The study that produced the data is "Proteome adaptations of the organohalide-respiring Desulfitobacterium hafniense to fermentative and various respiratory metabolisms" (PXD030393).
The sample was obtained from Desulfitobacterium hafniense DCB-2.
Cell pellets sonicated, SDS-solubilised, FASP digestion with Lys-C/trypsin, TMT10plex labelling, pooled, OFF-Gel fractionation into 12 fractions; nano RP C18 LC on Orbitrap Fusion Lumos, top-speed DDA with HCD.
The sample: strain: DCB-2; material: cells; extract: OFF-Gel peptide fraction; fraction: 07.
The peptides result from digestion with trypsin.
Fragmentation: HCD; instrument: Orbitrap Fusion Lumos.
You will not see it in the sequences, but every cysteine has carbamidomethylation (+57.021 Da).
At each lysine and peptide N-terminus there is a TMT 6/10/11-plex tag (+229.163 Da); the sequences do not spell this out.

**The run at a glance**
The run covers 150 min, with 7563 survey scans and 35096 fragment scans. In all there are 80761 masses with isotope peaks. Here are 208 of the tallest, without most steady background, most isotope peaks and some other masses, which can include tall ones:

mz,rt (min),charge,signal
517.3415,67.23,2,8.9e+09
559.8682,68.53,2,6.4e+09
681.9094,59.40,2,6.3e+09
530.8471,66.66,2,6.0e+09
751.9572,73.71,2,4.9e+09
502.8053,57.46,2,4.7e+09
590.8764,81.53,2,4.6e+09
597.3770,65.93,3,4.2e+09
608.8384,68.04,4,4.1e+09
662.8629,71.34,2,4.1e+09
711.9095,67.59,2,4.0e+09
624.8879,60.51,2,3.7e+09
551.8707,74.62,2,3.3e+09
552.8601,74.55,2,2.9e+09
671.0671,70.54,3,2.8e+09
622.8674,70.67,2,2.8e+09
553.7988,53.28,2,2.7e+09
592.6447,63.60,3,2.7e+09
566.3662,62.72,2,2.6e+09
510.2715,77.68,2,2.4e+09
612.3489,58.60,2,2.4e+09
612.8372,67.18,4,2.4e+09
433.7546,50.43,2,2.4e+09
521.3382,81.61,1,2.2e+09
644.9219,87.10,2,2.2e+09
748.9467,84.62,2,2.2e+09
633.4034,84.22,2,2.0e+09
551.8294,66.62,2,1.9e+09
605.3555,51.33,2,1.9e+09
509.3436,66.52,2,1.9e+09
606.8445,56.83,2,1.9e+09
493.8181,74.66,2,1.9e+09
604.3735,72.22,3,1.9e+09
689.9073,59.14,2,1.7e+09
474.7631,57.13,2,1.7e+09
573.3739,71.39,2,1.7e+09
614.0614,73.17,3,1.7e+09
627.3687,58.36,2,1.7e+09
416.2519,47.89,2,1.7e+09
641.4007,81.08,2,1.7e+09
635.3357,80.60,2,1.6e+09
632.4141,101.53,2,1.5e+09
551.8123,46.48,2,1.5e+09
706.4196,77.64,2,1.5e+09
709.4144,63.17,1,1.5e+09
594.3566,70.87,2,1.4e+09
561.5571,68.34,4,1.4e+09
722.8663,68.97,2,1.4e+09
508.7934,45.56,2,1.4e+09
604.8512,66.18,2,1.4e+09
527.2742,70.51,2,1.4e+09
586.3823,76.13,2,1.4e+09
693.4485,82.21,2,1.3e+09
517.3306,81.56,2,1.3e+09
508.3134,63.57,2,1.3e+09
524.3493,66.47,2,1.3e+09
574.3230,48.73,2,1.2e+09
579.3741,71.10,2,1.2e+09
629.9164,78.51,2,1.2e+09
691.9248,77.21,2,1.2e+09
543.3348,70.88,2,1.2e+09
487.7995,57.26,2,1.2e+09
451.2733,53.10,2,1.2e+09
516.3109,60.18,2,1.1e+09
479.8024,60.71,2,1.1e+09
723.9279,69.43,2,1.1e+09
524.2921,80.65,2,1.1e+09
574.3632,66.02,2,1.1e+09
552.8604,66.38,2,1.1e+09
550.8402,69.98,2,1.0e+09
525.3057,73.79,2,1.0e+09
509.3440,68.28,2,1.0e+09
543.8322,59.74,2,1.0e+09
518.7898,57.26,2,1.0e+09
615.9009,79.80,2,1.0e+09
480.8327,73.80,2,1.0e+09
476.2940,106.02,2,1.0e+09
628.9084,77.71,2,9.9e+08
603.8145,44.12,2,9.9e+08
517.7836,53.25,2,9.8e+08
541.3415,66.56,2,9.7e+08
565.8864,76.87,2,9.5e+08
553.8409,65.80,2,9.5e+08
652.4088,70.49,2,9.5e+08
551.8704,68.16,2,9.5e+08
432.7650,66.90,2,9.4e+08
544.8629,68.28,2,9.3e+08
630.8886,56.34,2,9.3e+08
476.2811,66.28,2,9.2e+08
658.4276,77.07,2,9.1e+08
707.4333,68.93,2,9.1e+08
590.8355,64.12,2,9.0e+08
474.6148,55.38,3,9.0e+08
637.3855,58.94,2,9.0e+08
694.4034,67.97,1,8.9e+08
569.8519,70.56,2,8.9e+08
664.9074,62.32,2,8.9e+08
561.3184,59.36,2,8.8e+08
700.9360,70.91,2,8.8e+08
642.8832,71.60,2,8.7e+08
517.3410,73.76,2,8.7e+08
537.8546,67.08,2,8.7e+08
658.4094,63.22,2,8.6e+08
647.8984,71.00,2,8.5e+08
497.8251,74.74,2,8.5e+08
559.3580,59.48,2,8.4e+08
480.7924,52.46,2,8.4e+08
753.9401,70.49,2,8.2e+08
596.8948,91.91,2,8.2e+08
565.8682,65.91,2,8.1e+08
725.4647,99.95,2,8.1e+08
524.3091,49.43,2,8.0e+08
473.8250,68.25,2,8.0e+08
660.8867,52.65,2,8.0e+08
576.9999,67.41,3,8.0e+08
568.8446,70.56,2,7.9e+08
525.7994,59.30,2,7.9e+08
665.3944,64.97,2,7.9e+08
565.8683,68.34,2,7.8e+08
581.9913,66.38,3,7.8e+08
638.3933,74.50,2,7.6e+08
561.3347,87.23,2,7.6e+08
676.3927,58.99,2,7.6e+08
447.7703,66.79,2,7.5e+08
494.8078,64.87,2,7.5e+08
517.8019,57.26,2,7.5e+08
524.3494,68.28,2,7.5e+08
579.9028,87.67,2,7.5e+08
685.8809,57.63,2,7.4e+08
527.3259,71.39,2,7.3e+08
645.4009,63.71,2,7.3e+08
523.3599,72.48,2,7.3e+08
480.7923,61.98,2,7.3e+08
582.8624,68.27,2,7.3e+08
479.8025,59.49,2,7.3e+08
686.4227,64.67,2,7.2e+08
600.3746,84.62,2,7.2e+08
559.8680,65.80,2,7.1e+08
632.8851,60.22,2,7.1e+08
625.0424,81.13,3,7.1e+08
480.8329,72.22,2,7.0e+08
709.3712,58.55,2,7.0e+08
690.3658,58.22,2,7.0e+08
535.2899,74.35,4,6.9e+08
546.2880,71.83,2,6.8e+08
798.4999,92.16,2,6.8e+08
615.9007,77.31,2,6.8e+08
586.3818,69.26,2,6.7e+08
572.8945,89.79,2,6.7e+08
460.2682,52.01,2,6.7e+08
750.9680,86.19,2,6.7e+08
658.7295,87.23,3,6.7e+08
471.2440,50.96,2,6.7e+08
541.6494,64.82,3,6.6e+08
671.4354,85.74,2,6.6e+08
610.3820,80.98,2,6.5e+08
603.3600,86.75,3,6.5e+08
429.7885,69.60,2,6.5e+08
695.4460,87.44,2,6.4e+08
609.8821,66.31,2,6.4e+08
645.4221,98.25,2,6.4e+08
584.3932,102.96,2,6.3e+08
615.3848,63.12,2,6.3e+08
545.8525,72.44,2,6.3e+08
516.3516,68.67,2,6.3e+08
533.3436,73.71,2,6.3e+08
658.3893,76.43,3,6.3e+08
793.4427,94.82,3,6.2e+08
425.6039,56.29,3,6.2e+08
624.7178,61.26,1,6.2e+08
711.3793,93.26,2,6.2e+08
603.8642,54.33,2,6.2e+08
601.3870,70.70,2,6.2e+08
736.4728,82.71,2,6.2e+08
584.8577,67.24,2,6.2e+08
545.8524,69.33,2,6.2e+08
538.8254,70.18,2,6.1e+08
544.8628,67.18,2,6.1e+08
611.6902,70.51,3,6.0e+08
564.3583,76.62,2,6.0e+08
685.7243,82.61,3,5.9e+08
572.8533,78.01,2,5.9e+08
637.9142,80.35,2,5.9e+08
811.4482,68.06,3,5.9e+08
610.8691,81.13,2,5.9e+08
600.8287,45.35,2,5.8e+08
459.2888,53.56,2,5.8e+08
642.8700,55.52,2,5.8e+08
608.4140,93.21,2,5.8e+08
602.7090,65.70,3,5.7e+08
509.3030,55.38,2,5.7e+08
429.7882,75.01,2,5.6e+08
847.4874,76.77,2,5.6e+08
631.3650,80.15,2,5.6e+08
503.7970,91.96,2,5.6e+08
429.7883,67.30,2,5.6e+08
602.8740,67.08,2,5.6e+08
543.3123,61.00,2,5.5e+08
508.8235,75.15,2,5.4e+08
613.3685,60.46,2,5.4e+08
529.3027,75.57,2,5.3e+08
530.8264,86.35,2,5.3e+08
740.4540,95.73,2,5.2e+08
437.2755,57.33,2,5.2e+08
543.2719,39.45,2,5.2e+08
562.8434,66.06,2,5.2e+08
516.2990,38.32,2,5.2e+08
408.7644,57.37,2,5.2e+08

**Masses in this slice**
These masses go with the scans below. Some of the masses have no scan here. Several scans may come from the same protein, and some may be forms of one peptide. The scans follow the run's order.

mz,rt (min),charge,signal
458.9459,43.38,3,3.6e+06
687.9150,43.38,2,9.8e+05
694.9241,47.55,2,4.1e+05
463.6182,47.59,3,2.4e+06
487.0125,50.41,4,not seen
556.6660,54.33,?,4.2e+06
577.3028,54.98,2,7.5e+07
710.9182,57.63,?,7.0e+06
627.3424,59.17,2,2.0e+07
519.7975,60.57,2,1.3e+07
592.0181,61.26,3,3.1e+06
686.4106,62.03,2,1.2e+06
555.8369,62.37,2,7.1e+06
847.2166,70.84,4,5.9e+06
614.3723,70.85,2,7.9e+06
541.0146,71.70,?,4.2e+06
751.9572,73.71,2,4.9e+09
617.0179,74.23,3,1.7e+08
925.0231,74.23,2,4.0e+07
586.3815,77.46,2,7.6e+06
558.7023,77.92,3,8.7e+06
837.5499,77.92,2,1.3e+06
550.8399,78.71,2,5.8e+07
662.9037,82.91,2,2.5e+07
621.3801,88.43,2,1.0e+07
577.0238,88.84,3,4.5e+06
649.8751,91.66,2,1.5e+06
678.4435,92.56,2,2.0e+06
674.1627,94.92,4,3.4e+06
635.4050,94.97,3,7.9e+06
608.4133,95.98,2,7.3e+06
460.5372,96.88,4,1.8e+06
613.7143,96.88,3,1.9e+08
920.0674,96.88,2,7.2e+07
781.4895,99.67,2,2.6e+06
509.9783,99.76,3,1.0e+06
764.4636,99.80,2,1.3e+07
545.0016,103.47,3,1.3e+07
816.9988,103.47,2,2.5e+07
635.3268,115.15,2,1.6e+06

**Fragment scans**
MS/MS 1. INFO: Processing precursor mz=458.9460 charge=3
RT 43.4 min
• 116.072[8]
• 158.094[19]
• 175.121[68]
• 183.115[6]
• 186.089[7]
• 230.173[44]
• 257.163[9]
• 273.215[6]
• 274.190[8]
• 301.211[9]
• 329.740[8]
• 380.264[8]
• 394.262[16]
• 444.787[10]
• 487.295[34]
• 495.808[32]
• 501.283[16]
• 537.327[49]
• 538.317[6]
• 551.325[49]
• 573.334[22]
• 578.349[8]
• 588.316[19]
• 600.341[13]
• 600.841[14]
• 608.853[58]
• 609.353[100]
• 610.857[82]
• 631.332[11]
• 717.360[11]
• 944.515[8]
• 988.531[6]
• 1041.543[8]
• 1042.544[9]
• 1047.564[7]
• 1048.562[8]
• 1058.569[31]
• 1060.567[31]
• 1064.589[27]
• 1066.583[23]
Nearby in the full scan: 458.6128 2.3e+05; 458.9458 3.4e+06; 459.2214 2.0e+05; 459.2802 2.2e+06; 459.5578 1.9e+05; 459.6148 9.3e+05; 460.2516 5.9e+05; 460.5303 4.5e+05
Matches:
1) AKEEGQVR	very high
Annotated peaks:
158.094,y1-NH3
175.121,y1
230.173,intact tag
257.163,y2-NH3
273.215,a1
274.190,y2
301.211,b1
329.740,b2^2
394.262,b3^2
487.295,b5^2
551.325,b6^2
588.316,y5
717.360,y6

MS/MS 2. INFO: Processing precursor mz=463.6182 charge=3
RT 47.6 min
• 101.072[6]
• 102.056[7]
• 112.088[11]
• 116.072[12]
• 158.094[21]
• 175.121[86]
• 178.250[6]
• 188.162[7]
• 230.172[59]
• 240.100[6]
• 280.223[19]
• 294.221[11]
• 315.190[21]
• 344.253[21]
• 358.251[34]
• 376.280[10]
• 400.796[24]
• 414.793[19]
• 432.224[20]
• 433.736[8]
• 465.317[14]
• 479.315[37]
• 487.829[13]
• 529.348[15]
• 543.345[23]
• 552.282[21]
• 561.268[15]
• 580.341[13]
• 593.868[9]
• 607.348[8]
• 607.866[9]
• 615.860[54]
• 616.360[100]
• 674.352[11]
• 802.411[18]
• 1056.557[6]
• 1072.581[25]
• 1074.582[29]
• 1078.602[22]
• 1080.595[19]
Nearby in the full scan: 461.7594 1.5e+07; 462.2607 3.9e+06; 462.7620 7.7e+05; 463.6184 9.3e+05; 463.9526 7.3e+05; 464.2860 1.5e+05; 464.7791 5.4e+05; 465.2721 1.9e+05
Matches:
1) KQIEQER	very high
Annotated peaks:
101.072,imm. Q
102.056,imm. E
112.088,imm. R-NH3
158.094,y1-NH3
175.121,y1
230.172,intact tag
294.221,b1^2
358.251,b2^2
414.793,b3^2
432.224,y3
479.315,b4^2
543.345,b5^2
561.268,y4
607.866,b6^2
674.352,y5
802.411,y6

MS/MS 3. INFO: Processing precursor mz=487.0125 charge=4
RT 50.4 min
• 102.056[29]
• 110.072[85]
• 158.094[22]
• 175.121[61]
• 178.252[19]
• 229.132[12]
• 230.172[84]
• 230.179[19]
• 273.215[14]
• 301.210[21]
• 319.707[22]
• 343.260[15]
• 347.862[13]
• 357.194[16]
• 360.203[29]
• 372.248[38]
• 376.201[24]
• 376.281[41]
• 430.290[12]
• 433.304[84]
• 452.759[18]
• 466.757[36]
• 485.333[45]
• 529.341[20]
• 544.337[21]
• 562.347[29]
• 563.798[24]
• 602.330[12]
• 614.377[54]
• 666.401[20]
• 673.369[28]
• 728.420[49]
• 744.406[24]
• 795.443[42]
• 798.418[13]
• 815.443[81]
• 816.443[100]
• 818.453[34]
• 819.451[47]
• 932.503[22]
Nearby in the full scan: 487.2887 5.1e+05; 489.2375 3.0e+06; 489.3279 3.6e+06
Matches:
1) IWHEHHGAGEEGK	very high
Annotated peaks:
102.056,imm. E
110.072,imm. H
230.172,intact tag
343.260,b1
357.194,b6^3
376.201,b7^3
376.281,y1
433.304,y2
466.757,b5^2
529.341,b2
544.337,y3-H2O
562.347,y3
563.798,b7^2
666.401,b3
795.443,b4
819.451,y6
932.503,b5
Likely interfering peptide: AALENAR [z=2] - y1 175.121, y3 360.203, b2 372.248, b3 485.333, y5 602.330, b4 614.377, y6 673.369, b5 728.420

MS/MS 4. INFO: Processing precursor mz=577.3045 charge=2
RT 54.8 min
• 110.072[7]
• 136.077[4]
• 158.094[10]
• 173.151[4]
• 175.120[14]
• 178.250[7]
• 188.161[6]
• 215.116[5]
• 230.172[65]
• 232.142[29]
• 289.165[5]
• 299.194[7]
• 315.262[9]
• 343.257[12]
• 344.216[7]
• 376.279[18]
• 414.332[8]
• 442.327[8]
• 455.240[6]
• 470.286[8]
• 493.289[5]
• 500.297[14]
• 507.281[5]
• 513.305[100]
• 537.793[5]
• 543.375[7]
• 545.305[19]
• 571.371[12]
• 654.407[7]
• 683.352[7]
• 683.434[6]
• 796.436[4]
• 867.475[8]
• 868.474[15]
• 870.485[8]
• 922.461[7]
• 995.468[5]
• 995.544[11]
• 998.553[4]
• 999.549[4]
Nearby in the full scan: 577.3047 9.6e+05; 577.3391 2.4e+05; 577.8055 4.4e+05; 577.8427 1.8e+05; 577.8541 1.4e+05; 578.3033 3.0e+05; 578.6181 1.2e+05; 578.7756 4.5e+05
Matches:
1) LVEM[Oxidation]M[Oxidation]GGR	very high
Annotated peaks:
158.094,y1-NH3
175.120,y1
215.116,y2-NH3
230.172,intact tag
232.142,y2
289.165,y3
315.262,a1
343.257,b1
414.332,a2
442.327,b2
543.375,a3
545.305,precursor-CH4SO^2
571.371,b3
654.407,b4-CH4SO
922.461,b6

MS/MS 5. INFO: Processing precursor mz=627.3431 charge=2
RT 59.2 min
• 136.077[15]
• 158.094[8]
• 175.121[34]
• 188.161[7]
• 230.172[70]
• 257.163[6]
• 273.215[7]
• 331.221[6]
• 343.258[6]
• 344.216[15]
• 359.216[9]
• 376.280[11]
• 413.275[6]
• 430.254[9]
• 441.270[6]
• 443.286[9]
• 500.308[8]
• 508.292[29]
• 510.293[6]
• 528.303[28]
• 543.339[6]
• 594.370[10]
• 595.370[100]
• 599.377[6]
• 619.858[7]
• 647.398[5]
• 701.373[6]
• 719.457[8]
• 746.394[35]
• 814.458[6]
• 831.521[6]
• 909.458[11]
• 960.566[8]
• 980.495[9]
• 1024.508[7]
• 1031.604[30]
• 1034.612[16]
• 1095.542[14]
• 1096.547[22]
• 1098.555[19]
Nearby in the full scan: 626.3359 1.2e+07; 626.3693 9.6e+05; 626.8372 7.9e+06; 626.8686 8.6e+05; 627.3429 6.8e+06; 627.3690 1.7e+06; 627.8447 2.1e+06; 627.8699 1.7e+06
Matches:
1) NVTSDYAVR	very high
Annotated peaks:
136.077,imm. Y
158.094,y1-NH3
175.121,y1
230.172,intact tag
257.163,y2-NH3
344.216,b1
443.286,b2
508.292,y4
746.394,b5
909.458,b6
980.495,b7

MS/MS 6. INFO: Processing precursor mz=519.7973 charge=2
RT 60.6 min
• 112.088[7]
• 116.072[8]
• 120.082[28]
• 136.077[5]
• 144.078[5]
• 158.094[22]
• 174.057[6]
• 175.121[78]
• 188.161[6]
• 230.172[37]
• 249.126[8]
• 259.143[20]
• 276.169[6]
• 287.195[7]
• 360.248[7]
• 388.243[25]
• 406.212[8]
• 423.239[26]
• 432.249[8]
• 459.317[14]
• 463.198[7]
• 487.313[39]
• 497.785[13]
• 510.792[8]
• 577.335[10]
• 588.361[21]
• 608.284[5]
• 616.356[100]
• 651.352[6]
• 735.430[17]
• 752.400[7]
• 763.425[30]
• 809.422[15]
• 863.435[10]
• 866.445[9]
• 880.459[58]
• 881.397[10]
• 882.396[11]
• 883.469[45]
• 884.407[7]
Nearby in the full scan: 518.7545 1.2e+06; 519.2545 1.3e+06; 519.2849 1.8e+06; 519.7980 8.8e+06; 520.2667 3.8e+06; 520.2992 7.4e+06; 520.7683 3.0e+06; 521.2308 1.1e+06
Matches:
1) GTVEFTR	very high
Annotated peaks:
112.088,imm. R-NH3
120.082,imm. F
158.094,y1-NH3
175.121,y1
230.172,intact tag
249.126,FT internal
259.143,y2-NH3
276.169,y2
287.195,b1
360.248,a2
388.243,b2
406.212,y3-NH3
423.239,y3
459.317,a3
487.313,b3
510.792,precursor-H2O^2
588.361,a4
616.356,b4
651.352,y5
735.430,a5
752.400,y6
763.425,b5

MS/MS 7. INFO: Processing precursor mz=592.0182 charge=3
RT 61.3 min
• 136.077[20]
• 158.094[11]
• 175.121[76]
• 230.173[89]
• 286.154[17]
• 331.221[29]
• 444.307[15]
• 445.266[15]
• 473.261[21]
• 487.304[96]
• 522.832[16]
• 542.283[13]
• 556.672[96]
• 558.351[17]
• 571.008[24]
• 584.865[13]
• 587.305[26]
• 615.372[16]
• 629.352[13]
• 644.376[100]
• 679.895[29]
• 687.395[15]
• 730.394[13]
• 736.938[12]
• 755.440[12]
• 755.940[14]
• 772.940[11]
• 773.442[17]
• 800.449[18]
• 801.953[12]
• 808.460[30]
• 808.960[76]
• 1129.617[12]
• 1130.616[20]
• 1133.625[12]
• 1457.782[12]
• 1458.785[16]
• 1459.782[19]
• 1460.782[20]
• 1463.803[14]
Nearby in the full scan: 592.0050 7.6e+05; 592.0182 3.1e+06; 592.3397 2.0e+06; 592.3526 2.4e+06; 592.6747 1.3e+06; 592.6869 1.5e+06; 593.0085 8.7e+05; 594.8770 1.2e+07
Matches:
1) TLNEKQDALQR	very high
Annotated peaks:
158.094,y1-NH3
175.121,y1
230.173,intact tag
286.154,y2-NH3
331.221,b1
444.307,b2
487.304,y4
522.832,b5^2
558.351,b3
615.372,EKQ internal
644.376,b7^2
679.895,b8^2
687.395,b4
730.394,y6

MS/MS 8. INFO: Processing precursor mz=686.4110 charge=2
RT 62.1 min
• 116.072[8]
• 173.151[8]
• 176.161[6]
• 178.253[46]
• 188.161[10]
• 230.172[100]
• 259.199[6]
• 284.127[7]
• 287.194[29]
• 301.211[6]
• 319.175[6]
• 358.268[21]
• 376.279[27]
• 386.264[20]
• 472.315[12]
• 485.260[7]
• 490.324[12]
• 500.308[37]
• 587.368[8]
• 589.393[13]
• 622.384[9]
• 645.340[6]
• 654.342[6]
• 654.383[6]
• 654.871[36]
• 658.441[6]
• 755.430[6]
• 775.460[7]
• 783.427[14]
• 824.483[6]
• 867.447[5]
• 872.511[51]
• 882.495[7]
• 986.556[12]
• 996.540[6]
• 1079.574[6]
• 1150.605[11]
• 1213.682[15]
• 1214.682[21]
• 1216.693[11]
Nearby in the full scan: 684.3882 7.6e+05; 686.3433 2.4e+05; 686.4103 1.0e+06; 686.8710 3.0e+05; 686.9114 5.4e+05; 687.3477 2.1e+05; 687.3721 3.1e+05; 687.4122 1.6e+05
Matches:
1) GVNPGEVNK	very high
Annotated peaks:
230.172,intact tag
259.199,a1
284.127,PGE internal
287.194,b1
358.268,a2
376.279,y1
386.264,b2
472.315,a3
490.324,y2
500.308,b3
589.393,y3
654.383,b5
755.430,a6
775.460,y5
783.427,b6
872.511,y6
882.495,b7
986.556,y7
996.540,b8

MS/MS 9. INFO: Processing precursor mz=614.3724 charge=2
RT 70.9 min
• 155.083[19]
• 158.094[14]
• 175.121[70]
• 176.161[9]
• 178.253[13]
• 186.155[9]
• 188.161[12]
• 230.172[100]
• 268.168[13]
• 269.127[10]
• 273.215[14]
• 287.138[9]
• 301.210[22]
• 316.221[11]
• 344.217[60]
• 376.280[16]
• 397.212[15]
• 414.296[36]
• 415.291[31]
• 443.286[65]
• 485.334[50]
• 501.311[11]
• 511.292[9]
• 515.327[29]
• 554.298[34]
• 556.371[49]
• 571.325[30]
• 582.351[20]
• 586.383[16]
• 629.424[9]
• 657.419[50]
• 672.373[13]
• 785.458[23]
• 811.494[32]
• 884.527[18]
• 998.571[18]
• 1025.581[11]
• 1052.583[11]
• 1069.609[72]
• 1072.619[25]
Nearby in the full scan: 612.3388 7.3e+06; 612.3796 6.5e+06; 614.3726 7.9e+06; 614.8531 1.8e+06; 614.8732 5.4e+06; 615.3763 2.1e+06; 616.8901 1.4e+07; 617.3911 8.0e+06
Matches:
1) NVITPGLER	very high
Annotated peaks:
155.083,PG internal
158.094,y1-NH3
175.121,y1
230.172,intact tag
268.168,PGL internal
287.138,y2-NH3
316.221,a1
344.217,b1
397.212,PGLE internal
415.291,a2
443.286,b2
554.298,y5-NH3
556.371,b3
571.325,y5
629.424,a4
657.419,b4
672.373,y6
785.458,y7
811.494,b6
884.527,y8

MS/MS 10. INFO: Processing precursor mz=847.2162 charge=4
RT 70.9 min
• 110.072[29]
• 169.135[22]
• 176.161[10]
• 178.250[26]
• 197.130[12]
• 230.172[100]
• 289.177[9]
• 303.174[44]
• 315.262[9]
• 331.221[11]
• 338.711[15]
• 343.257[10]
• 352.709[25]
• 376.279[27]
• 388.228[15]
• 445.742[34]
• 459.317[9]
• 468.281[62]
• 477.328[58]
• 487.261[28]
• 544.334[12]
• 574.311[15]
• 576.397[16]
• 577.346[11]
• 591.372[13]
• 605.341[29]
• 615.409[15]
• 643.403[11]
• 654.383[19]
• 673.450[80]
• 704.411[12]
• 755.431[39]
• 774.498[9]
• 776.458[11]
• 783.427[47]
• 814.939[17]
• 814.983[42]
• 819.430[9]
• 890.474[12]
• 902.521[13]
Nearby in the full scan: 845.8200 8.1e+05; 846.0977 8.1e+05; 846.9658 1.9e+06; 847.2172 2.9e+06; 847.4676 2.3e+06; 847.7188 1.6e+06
Matches: unassigned

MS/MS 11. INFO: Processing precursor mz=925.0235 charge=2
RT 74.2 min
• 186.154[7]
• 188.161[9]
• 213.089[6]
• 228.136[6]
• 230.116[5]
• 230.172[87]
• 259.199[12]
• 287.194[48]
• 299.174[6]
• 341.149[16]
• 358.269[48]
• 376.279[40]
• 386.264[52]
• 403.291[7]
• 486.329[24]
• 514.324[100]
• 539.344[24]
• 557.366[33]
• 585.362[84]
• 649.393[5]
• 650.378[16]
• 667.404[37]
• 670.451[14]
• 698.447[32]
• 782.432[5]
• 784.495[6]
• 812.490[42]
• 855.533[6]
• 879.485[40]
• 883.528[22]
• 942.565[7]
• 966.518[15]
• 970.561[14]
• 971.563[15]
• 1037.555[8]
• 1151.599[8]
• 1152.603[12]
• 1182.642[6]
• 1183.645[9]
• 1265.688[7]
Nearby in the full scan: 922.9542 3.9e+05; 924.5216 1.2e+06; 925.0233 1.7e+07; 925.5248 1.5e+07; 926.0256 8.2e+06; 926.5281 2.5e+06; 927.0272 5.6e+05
Matches:
1) GVQAINASPDQYK	very high
Annotated peaks:
213.089,PD internal
228.136,VQ internal
230.172,intact tag
259.199,a1
287.194,b1
299.174,VQA internal
341.149,PDQ internal
358.269,a2
376.279,y1
386.264,b2
486.329,a3
514.324,b3
539.344,y2
557.366,a4
585.362,b4
649.393,y3-H2O
650.378,y3-NH3
667.404,y3
670.451,a5
698.447,b5
782.432,y4
784.495,a6
812.490,b6
855.533,a7
879.485,y5
883.528,b7
942.565,a8
966.518,y6
970.561,b8
971.563,b8 13C
1037.555,y7
1151.599,y8
1182.642,b10

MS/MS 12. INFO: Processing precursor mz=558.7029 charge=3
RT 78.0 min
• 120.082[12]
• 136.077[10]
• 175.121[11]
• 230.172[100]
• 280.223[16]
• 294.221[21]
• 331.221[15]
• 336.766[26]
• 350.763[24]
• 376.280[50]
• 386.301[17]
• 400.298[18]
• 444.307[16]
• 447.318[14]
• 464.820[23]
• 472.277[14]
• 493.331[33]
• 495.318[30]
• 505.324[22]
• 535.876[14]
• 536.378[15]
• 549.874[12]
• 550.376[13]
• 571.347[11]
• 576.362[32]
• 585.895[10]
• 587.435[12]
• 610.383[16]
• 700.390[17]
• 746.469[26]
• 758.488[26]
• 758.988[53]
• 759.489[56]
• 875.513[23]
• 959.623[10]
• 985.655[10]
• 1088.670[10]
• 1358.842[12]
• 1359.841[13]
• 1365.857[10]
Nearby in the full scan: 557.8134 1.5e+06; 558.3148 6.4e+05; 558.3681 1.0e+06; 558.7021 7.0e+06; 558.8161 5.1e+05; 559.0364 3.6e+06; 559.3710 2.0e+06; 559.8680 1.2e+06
Matches:
1) KLVEGLAEK	very high
Annotated peaks:
230.172,intact tag
294.221,b1^2
350.763,b2^2
376.280,y1
400.298,b3^2
464.820,b4^2
493.331,b5^2
505.324,y2
549.874,b6^2
550.376,b6^2 13C
576.362,y3
587.435,b1
746.469,y5
875.513,y6
985.655,b5

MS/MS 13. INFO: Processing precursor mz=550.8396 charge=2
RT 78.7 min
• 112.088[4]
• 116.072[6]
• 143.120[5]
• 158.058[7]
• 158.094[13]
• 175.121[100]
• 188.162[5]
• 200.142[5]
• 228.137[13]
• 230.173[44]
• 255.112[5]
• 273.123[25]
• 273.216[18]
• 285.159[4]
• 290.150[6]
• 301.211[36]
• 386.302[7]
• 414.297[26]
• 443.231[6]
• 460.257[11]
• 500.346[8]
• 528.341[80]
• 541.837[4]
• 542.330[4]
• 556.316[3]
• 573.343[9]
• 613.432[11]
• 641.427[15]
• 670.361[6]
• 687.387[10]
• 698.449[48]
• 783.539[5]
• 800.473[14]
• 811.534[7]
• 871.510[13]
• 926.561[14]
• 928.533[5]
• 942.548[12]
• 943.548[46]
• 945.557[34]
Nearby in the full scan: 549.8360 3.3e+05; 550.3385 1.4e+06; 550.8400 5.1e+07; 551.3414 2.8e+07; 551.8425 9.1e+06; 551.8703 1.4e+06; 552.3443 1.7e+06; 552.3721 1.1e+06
Matches:
1) ALNIGIDR	very high
Annotated peaks:
112.088,imm. R-NH3
158.094,y1-NH3
175.121,y1
200.142,LN-CO internal
228.137,LN internal
230.173,intact tag
273.123,y2-NH3
273.216,a1
285.159,NIG internal
290.150,y2
301.211,b1
386.302,a2
414.297,b2
443.231,y4-NH3
460.257,y4
500.346,a3
528.341,b3
541.837,precursor-H2O^2
542.330,precursor-NH3^2
556.316,y5-NH3
573.343,y5
613.432,a4
641.427,b4
670.361,y6-NH3
687.387,y6
698.449,b5
783.539,a6
800.473,y7
811.534,b6
926.561,b7

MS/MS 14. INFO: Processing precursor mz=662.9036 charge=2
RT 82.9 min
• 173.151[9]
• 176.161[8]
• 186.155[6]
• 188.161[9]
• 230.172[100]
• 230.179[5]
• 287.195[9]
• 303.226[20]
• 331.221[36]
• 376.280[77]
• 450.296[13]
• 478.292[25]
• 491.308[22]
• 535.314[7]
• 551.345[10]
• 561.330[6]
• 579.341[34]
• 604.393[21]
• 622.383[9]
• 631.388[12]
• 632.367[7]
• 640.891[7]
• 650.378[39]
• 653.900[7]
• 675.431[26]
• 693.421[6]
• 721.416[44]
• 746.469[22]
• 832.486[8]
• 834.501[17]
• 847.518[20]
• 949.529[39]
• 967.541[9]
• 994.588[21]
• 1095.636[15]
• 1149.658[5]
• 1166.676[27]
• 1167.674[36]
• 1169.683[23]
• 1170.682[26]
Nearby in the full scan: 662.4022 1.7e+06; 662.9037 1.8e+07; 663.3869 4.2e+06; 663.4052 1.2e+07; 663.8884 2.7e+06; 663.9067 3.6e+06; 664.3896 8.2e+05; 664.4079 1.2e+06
Matches:
1) TFTAALDK	very high
Annotated peaks:
230.172,intact tag
303.226,a1
331.221,b1
376.280,y1
450.296,a2
478.292,b2
491.308,y2
551.345,a3
561.330,b3-H2O
579.341,b3
604.393,y3
622.383,a4
632.367,b4-H2O
650.378,b4
653.900,precursor-H2O^2
675.431,y4
693.421,a5
721.416,b5
746.469,y5
834.501,b6
847.518,y6
949.529,b7
994.588,y7

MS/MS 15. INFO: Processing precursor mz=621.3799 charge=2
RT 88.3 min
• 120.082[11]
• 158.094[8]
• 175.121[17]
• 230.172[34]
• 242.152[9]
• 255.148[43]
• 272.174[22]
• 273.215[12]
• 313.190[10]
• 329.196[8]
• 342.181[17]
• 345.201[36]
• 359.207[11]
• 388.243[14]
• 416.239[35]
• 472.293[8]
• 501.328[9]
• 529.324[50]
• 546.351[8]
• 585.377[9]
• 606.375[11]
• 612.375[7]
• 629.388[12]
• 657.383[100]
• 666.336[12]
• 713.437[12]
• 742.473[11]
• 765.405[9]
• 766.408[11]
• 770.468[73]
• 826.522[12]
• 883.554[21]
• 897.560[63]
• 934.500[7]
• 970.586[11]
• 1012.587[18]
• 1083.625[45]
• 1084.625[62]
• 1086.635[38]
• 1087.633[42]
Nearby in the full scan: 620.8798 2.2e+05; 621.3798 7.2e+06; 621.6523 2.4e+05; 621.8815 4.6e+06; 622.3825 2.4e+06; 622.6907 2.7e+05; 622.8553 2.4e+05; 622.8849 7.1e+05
Matches:
1) DALQLISPR	very high
Annotated peaks:
158.094,y1-NH3
175.121,y1
230.172,intact tag
242.152,LQ internal
255.148,y2-NH3
272.174,y2
313.190,ALQ internal
342.181,y3-NH3
345.201,b1
359.207,y3
388.243,a2
416.239,b2
472.293,y4
501.328,a3
529.324,b3
585.377,y5
612.375,precursor-H2O^2
629.388,a4
657.383,b4
713.437,y6
742.473,a5
770.468,b5
826.522,y7
883.554,b6
897.560,y8
970.586,b7

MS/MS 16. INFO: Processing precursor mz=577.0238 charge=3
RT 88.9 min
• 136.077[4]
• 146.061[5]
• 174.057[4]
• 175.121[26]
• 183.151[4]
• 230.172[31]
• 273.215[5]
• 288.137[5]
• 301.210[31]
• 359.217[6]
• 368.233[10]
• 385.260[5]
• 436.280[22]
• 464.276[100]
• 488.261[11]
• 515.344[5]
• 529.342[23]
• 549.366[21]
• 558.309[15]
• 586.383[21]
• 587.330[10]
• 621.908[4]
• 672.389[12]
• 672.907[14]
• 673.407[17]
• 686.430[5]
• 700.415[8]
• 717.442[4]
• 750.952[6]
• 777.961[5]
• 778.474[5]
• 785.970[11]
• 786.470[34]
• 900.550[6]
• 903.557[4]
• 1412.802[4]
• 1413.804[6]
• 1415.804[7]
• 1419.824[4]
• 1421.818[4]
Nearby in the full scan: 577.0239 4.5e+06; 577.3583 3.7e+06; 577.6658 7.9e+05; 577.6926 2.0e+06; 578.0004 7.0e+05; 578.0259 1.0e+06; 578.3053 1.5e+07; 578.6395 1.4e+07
Matches:
1) EEVLKPW[Trp->Kynurenin]PLR	high
Annotated peaks:
175.121,y1
230.172,intact tag
359.217,b1
368.233,y3-NH3
385.260,y3
488.261,b2
529.342,b5^2
558.309,y4-NH3
587.330,b3
672.389,y5
672.907,b7^2
673.407,b7^2 13C
700.415,b4

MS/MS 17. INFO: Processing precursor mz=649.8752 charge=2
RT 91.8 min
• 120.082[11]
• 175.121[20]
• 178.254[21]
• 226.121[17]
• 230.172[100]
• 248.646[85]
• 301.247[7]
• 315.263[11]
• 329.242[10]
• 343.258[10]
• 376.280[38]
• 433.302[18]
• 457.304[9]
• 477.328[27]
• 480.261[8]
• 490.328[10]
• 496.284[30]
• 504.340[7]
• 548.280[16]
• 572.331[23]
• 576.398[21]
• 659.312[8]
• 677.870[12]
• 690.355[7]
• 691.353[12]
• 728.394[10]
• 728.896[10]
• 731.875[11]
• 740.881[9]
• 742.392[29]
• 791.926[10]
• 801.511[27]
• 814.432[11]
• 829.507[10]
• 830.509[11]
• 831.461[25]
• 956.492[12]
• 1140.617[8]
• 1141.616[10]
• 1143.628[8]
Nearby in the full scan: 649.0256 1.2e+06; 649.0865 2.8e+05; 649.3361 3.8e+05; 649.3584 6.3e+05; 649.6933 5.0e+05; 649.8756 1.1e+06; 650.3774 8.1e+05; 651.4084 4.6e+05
Matches:
1) IFVTEGTFR	moderate
Annotated peaks:
120.082,imm. F
175.121,y1
230.172,intact tag
315.263,a1
343.258,b1
480.261,y4
490.328,b2
956.492,y8

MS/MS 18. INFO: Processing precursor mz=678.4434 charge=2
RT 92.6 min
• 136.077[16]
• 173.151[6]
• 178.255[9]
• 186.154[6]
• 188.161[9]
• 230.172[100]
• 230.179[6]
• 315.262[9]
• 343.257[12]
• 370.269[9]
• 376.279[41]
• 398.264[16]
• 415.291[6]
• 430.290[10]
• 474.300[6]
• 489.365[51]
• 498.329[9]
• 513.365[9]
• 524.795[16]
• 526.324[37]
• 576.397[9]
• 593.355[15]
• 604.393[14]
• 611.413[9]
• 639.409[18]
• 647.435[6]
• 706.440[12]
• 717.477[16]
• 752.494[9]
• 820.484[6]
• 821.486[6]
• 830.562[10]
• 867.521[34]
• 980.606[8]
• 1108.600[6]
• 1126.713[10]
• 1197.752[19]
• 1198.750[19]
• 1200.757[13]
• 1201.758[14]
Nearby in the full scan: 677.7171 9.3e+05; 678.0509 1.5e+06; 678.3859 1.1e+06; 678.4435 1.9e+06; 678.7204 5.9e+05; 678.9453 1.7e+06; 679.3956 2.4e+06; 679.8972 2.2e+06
Matches:
1) PAQIIDLK	very high
Annotated peaks:
230.172,intact tag
370.269,a2
376.279,y1
398.264,b2
489.365,y2
498.329,a3
526.324,b3
604.393,y3
611.413,a4
639.409,b4
717.477,y4
752.494,b5
830.562,y5
867.521,b6
980.606,b7

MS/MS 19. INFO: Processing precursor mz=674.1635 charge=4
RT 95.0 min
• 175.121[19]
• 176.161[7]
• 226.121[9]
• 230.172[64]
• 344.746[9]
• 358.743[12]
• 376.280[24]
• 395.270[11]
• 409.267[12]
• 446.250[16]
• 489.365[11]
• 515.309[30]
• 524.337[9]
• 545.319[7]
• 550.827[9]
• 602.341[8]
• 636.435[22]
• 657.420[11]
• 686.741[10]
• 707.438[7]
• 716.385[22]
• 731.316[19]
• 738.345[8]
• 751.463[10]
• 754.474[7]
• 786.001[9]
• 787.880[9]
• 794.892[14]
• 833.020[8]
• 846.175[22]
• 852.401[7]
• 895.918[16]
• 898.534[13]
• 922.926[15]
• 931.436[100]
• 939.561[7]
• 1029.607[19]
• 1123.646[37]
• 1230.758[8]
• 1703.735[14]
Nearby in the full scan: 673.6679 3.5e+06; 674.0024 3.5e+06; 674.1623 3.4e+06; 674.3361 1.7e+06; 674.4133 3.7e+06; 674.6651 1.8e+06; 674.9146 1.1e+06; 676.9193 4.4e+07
Matches:
1) KETPDALKPQFDFLK	very high
Annotated peaks:
230.172,intact tag
358.743,b2^2
376.280,y1
409.267,b3^2
489.365,y2
515.309,b5^2
524.337,b8^3
550.827,b6^2
636.435,y3
657.420,DALK internal
686.741,b12^3
751.463,y4
754.474,PDALK internal
786.001,b8^2
833.020,y10^2
898.534,y5
1029.607,b5
1123.646,y7

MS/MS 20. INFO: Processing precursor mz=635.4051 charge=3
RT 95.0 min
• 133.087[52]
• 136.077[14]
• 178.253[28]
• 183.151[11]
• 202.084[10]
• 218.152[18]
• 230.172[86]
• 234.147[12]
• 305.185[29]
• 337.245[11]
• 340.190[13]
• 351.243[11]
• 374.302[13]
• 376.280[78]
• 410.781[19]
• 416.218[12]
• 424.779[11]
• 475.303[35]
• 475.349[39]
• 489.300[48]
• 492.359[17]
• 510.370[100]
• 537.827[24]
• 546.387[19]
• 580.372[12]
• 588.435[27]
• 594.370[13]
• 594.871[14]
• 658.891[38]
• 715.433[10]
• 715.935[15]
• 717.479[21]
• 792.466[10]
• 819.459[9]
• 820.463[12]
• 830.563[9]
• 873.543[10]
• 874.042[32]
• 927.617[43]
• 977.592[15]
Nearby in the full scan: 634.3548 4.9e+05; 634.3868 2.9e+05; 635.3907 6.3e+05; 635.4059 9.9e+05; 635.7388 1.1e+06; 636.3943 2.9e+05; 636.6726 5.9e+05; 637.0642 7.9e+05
Matches:
1) NKFEPLELVK	very high
Annotated peaks:
230.172,intact tag
340.190,EPL internal
351.243,b2^2
376.280,y1
424.779,b3^2
475.349,y2
489.300,b4^2
537.827,b5^2
588.435,y3
594.370,b6^2
594.871,b6^2 13C
658.891,b7^2
715.433,b8^2
715.935,b8^2 13C
717.479,y4
830.563,y5
927.617,y6
977.592,b4

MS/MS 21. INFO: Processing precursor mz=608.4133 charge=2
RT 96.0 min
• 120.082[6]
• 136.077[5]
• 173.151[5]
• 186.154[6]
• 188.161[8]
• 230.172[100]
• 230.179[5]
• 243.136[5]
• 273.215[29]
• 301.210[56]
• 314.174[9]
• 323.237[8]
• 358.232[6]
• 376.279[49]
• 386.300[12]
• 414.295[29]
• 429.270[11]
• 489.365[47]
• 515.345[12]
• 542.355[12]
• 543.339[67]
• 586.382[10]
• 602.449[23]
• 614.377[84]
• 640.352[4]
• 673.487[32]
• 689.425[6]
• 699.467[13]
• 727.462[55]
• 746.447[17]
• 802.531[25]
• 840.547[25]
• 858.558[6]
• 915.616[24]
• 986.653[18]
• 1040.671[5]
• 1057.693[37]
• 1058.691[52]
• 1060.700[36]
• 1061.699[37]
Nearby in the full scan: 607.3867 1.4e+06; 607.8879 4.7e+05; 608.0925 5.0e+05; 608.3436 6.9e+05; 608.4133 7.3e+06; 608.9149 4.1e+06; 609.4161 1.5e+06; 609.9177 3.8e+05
Matches:
1) ALEALLK	low
2) ALEAILK	very low
These differ only by I and L, which have the same mass.
Annotated peaks (first sequence):
230.172,intact tag
243.136,LE internal
273.215,a1
301.210,b1
314.174,LEA internal
376.279,y1
386.300,a2
414.295,b2
489.365,y2
515.345,a3
543.339,b3
586.382,a4
602.449,y3
614.377,b4
673.487,y4
699.467,a5
727.462,b5
802.531,y5
840.547,b6
915.616,y6

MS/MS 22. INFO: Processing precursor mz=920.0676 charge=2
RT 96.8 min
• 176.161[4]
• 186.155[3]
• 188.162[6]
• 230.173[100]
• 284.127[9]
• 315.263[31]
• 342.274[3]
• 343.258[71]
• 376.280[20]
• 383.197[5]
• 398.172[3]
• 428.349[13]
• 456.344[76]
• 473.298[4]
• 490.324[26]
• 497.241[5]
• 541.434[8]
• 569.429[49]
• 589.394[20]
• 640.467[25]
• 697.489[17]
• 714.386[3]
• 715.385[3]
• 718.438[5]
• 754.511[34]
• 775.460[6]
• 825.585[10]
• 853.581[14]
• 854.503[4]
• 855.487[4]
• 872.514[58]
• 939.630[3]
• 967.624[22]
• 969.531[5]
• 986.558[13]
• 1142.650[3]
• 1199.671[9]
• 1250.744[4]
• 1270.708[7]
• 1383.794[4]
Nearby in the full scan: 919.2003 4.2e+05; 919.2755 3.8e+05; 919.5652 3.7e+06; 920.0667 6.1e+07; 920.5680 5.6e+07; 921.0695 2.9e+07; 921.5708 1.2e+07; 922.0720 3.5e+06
Compared with scan 8, this peptide measures about 467.31 Da heavier. Recurring here: that scan's y1, y2, y3, y5, y6 and y7. Shifted by that mass: scan 8's b1 to 754.511 (b6 here), b2 to 853.581 (b7 here), b3 to 967.624 (b8 here), b6 to 1250.744 (b11 here).
Matches:
1) LLLAGGVNPGEVNK	very high
Annotated peaks:
230.173,intact tag
284.127,PGE internal
315.263,a1
343.258,b1
376.280,y1
383.197,PGEV internal
398.172,NPGE internal
428.349,a2
456.344,b2
473.298,y2-NH3
490.324,y2
497.241,PGEVN internal
541.434,a3
569.429,b3
589.394,y3
640.467,b4
697.489,b5
718.438,y4
754.511,b6
775.460,y5
825.585,a7
853.581,b7
854.503,y6-H2O
855.487,y6-NH3
872.514,y6
939.630,a8
967.624,b8
969.531,y7-NH3
986.558,y7
1142.650,y9
1199.671,y10
1250.744,b11
1270.708,y11
1383.794,y12

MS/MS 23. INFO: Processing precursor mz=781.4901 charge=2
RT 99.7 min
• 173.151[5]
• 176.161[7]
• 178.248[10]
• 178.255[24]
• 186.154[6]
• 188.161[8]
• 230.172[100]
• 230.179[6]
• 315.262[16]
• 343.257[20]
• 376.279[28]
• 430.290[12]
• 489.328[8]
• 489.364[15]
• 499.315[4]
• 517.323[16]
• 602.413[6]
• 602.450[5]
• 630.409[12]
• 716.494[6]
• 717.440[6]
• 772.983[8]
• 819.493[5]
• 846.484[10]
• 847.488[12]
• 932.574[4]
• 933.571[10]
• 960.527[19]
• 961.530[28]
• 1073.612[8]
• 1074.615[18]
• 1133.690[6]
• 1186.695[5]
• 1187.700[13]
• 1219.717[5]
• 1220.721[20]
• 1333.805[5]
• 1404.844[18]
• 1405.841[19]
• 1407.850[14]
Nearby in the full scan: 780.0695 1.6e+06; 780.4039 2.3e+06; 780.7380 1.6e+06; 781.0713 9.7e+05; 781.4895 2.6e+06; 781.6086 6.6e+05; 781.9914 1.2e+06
Matches:
1) LSSLSENLLK	very high
Annotated peaks:
230.172,intact tag
315.262,a1
343.257,b1
376.279,y1
430.290,b2
489.328,a3
489.364,y2
499.315,b3-H2O
517.323,b3
602.413,a4
602.450,y3
630.409,b4
716.494,y4
717.440,b5
772.983,precursor-NH3^2
846.484,b6
932.574,y6
960.527,b7
1073.612,b8
1186.695,b9
1219.717,y9

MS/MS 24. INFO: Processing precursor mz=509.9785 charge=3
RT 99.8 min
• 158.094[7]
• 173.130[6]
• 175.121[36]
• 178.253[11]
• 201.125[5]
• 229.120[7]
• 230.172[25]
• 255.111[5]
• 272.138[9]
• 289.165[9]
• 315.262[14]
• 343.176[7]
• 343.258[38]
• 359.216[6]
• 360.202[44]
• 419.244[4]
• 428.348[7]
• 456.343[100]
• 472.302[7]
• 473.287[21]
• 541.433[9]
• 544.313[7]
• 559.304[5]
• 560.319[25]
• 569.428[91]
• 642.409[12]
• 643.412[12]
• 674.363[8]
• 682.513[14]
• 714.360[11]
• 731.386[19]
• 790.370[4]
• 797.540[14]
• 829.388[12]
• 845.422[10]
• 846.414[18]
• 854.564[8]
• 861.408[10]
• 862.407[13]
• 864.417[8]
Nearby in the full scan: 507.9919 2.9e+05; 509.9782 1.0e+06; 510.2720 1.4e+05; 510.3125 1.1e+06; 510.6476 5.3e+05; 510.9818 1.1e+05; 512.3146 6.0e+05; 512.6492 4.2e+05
Matches:
1) ILILDGNSLANR	very high
Annotated peaks:
158.094,y1-NH3
173.130,SL-CO internal
175.121,y1
201.125,SL internal
229.120,LD internal
230.172,intact tag
272.138,y2-NH3
289.165,y2
315.262,a1
343.176,y3-NH3
343.258,b1
360.202,y3
428.348,a2
456.343,b2
473.287,y4
541.433,a3
560.319,y5
569.428,b3
674.363,y6
682.513,b4
714.360,y7-NH3
731.386,y7
797.540,b5
829.388,y8-NH3
846.414,y8
854.564,b6

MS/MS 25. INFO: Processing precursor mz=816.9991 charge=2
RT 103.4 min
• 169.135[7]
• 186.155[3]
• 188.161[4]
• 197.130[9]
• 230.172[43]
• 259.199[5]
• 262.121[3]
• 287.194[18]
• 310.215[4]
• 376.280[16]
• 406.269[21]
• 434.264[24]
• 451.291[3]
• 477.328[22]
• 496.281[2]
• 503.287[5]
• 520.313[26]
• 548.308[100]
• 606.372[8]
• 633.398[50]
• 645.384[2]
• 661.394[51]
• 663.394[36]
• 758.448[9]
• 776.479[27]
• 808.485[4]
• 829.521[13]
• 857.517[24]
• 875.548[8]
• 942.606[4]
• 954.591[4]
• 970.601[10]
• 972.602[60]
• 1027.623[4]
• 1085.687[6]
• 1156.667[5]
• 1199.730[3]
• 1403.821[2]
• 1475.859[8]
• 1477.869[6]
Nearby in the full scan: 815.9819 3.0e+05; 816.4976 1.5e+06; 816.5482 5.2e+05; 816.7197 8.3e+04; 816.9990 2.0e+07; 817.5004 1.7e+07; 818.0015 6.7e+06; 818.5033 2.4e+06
Matches:
1) GFNLPVIGETK	very high
Annotated peaks:
169.135,PV-CO internal
197.130,PV internal
230.172,intact tag
259.199,a1
262.121,FN internal
287.194,b1
310.215,LPV internal
376.280,y1
406.269,a2
434.264,b2
477.328,y2
496.281,PVIGE internal
520.313,a3
548.308,b3
606.372,y3
633.398,a4
645.384,y4-H2O
661.394,b4
663.394,y4
758.448,b5
776.479,y5
808.485,precursor-NH3^2
829.521,a6
857.517,b6
875.548,y6
942.606,a7
954.591,y7-H2O
970.601,b7
972.602,y7
1027.623,b8
1085.687,y8
1156.667,b9
1199.730,y9

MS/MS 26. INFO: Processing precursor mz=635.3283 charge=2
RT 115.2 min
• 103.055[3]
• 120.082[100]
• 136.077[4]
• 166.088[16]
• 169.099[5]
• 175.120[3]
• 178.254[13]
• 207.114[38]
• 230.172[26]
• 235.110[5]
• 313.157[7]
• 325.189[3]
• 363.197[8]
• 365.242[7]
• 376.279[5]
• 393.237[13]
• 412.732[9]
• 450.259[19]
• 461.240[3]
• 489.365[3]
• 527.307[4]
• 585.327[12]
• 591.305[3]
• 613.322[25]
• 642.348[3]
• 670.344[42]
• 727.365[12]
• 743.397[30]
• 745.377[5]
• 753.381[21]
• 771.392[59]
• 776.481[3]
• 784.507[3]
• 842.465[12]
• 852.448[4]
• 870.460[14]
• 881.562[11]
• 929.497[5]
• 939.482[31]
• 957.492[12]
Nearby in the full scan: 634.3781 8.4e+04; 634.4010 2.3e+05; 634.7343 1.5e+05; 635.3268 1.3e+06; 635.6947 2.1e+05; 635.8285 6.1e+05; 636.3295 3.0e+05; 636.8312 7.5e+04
Matches:
1) YGYGTVSFF	very high
Annotated peaks:
120.082,imm. F
136.077,imm. Y
166.088,y1
207.114,SF-CO internal
230.172,intact tag
235.110,SF internal
313.157,y2
365.242,a1
393.237,b1
450.259,b2
585.327,a3
613.322,b3
642.348,a4
670.344,b4
743.397,a5
753.381,b5-H2O
771.392,b5
842.465,a6
852.448,b6-H2O
870.460,b6
929.497,a7
939.482,b7-H2O
957.492,b7

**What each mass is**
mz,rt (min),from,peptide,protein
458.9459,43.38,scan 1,AKEEGQVR,polA
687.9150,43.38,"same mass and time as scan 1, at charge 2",AKEEGQVR,polA
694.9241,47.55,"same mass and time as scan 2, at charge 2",KQIEQER,Circadian input-output histidine kinase CikA (B8FWP4)
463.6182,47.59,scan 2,KQIEQER,Circadian input-output histidine kinase CikA (B8FWP4)
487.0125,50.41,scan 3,IWHEHHGAGEEGK,polA
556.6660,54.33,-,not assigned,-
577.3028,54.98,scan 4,LVEM[Oxidation]M[Oxidation]GGR,Circadian input-output histidine kinase CikA (B8FWP4)
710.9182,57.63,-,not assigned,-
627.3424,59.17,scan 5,NVTSDYAVR,Extracellular solute-binding protein family 5 (B8G1B3)
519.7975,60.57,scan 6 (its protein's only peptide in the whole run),GTVEFTR,Nudix hydrolase domain-containing protein (B8FRS9) (rests on one peptide)
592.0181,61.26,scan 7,TLNEKQDALQR,NMT1/THI5 like domain protein (B8FW73)
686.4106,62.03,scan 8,GVNPGEVNK,NMT1/THI5 like domain protein (B8FW73)
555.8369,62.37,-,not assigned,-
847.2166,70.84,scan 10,not assigned,-
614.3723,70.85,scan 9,NVITPGLER,DUF438 domain-containing protein (B8FW83)
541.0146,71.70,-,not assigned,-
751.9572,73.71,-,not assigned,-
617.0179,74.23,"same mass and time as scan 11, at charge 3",GVQAINASPDQYK,NMT1/THI5 like domain protein (B8FW73)
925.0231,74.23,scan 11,GVQAINASPDQYK,NMT1/THI5 like domain protein (B8FW73)
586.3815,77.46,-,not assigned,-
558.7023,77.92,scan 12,KLVEGLAEK,Uroporphyrinogen decarboxylase (URO-D) domain-containing protein (B8FSB3)
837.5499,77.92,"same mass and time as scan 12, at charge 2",KLVEGLAEK,Uroporphyrinogen decarboxylase (URO-D) domain-containing protein (B8FSB3)
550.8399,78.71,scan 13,ALNIGIDR,Extracellular solute-binding protein family 5 (B8G1B3)
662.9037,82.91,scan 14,TFTAALDK,polA
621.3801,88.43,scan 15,DALQLISPR,polA
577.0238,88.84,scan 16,EEVLKPW[Trp->Kynurenin]PLR,polA
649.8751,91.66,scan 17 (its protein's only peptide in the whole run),IFVTEGTFR (uncertain),"NADH dehydrogenase (Quinone) (B8G104), if the peptide is right (rests on one peptide)"
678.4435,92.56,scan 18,PAQIIDLK,polA
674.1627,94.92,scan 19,KETPDALKPQFDFLK,polA
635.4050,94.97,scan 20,NKFEPLELVK,polA
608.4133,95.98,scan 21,ALEALLK (I or L uncertain),DUF438 domain-containing protein (B8FW83)
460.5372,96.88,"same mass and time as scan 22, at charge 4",LLLAGGVNPGEVNK,NMT1/THI5 like domain protein (B8FW73)
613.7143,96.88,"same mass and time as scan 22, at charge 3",LLLAGGVNPGEVNK,NMT1/THI5 like domain protein (B8FW73)
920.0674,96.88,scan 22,LLLAGGVNPGEVNK,NMT1/THI5 like domain protein (B8FW73)
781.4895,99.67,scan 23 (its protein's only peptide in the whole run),LSSLSENLLK,histidine kinase (B8FPX3) (rests on one peptide)
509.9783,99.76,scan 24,ILILDGNSLANR,polA
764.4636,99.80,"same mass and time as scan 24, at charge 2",ILILDGNSLANR,polA
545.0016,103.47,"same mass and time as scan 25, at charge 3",GFNLPVIGETK,Extracellular solute-binding protein family 5 (B8G1B3)
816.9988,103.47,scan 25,GFNLPVIGETK,Extracellular solute-binding protein family 5 (B8G1B3)
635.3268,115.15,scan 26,YGYGTVSFF,Uroporphyrinogen decarboxylase (URO-D) domain-containing protein (B8FSB3)

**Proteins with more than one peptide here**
- Scans 1, 3, 14, 15, 16, 18, 19, 20 and 24: 9 peptides of DNA polymerase I (polA, B8FU82). These scans cover residues 4-15, 77-91, 135-143, 172-179, 267-274, 283-295, 300-309, 422-431 and 751-758 of its 873 residues.
- Scans 2 and 4: 2 peptides of Circadian input-output histidine kinase CikA (Dhaf_4541, B8FWP4). These scans cover residues 373-379 and 599-606 of its 896 residues.
- Scans 5, 13 and 25: 3 peptides of Extracellular solute-binding protein family 5 (Dhaf_1271, B8G1B3). These scans cover residues 267-277, 287-295 and 297-304 of its 533 residues.
- Scans 7, 8, 11 and 22: 4 peptides of NMT1/THI5 like domain protein (Dhaf_2659, B8FW73). These scans cover residues 161-174, 233-243 and 251-263 of its 324 residues.
- Scans 9 and 21: 2 peptides of DUF438 domain-containing protein (Dhaf_2669, B8FW83). These scans cover residues 105-120 of its 410 residues.
- Scans 12 and 26: 2 peptides of Uroporphyrinogen decarboxylase (URO-D) domain-containing protein (Dhaf_3885, B8FSB3). These scans cover residues 168-176 and 259-267 of its 381 residues.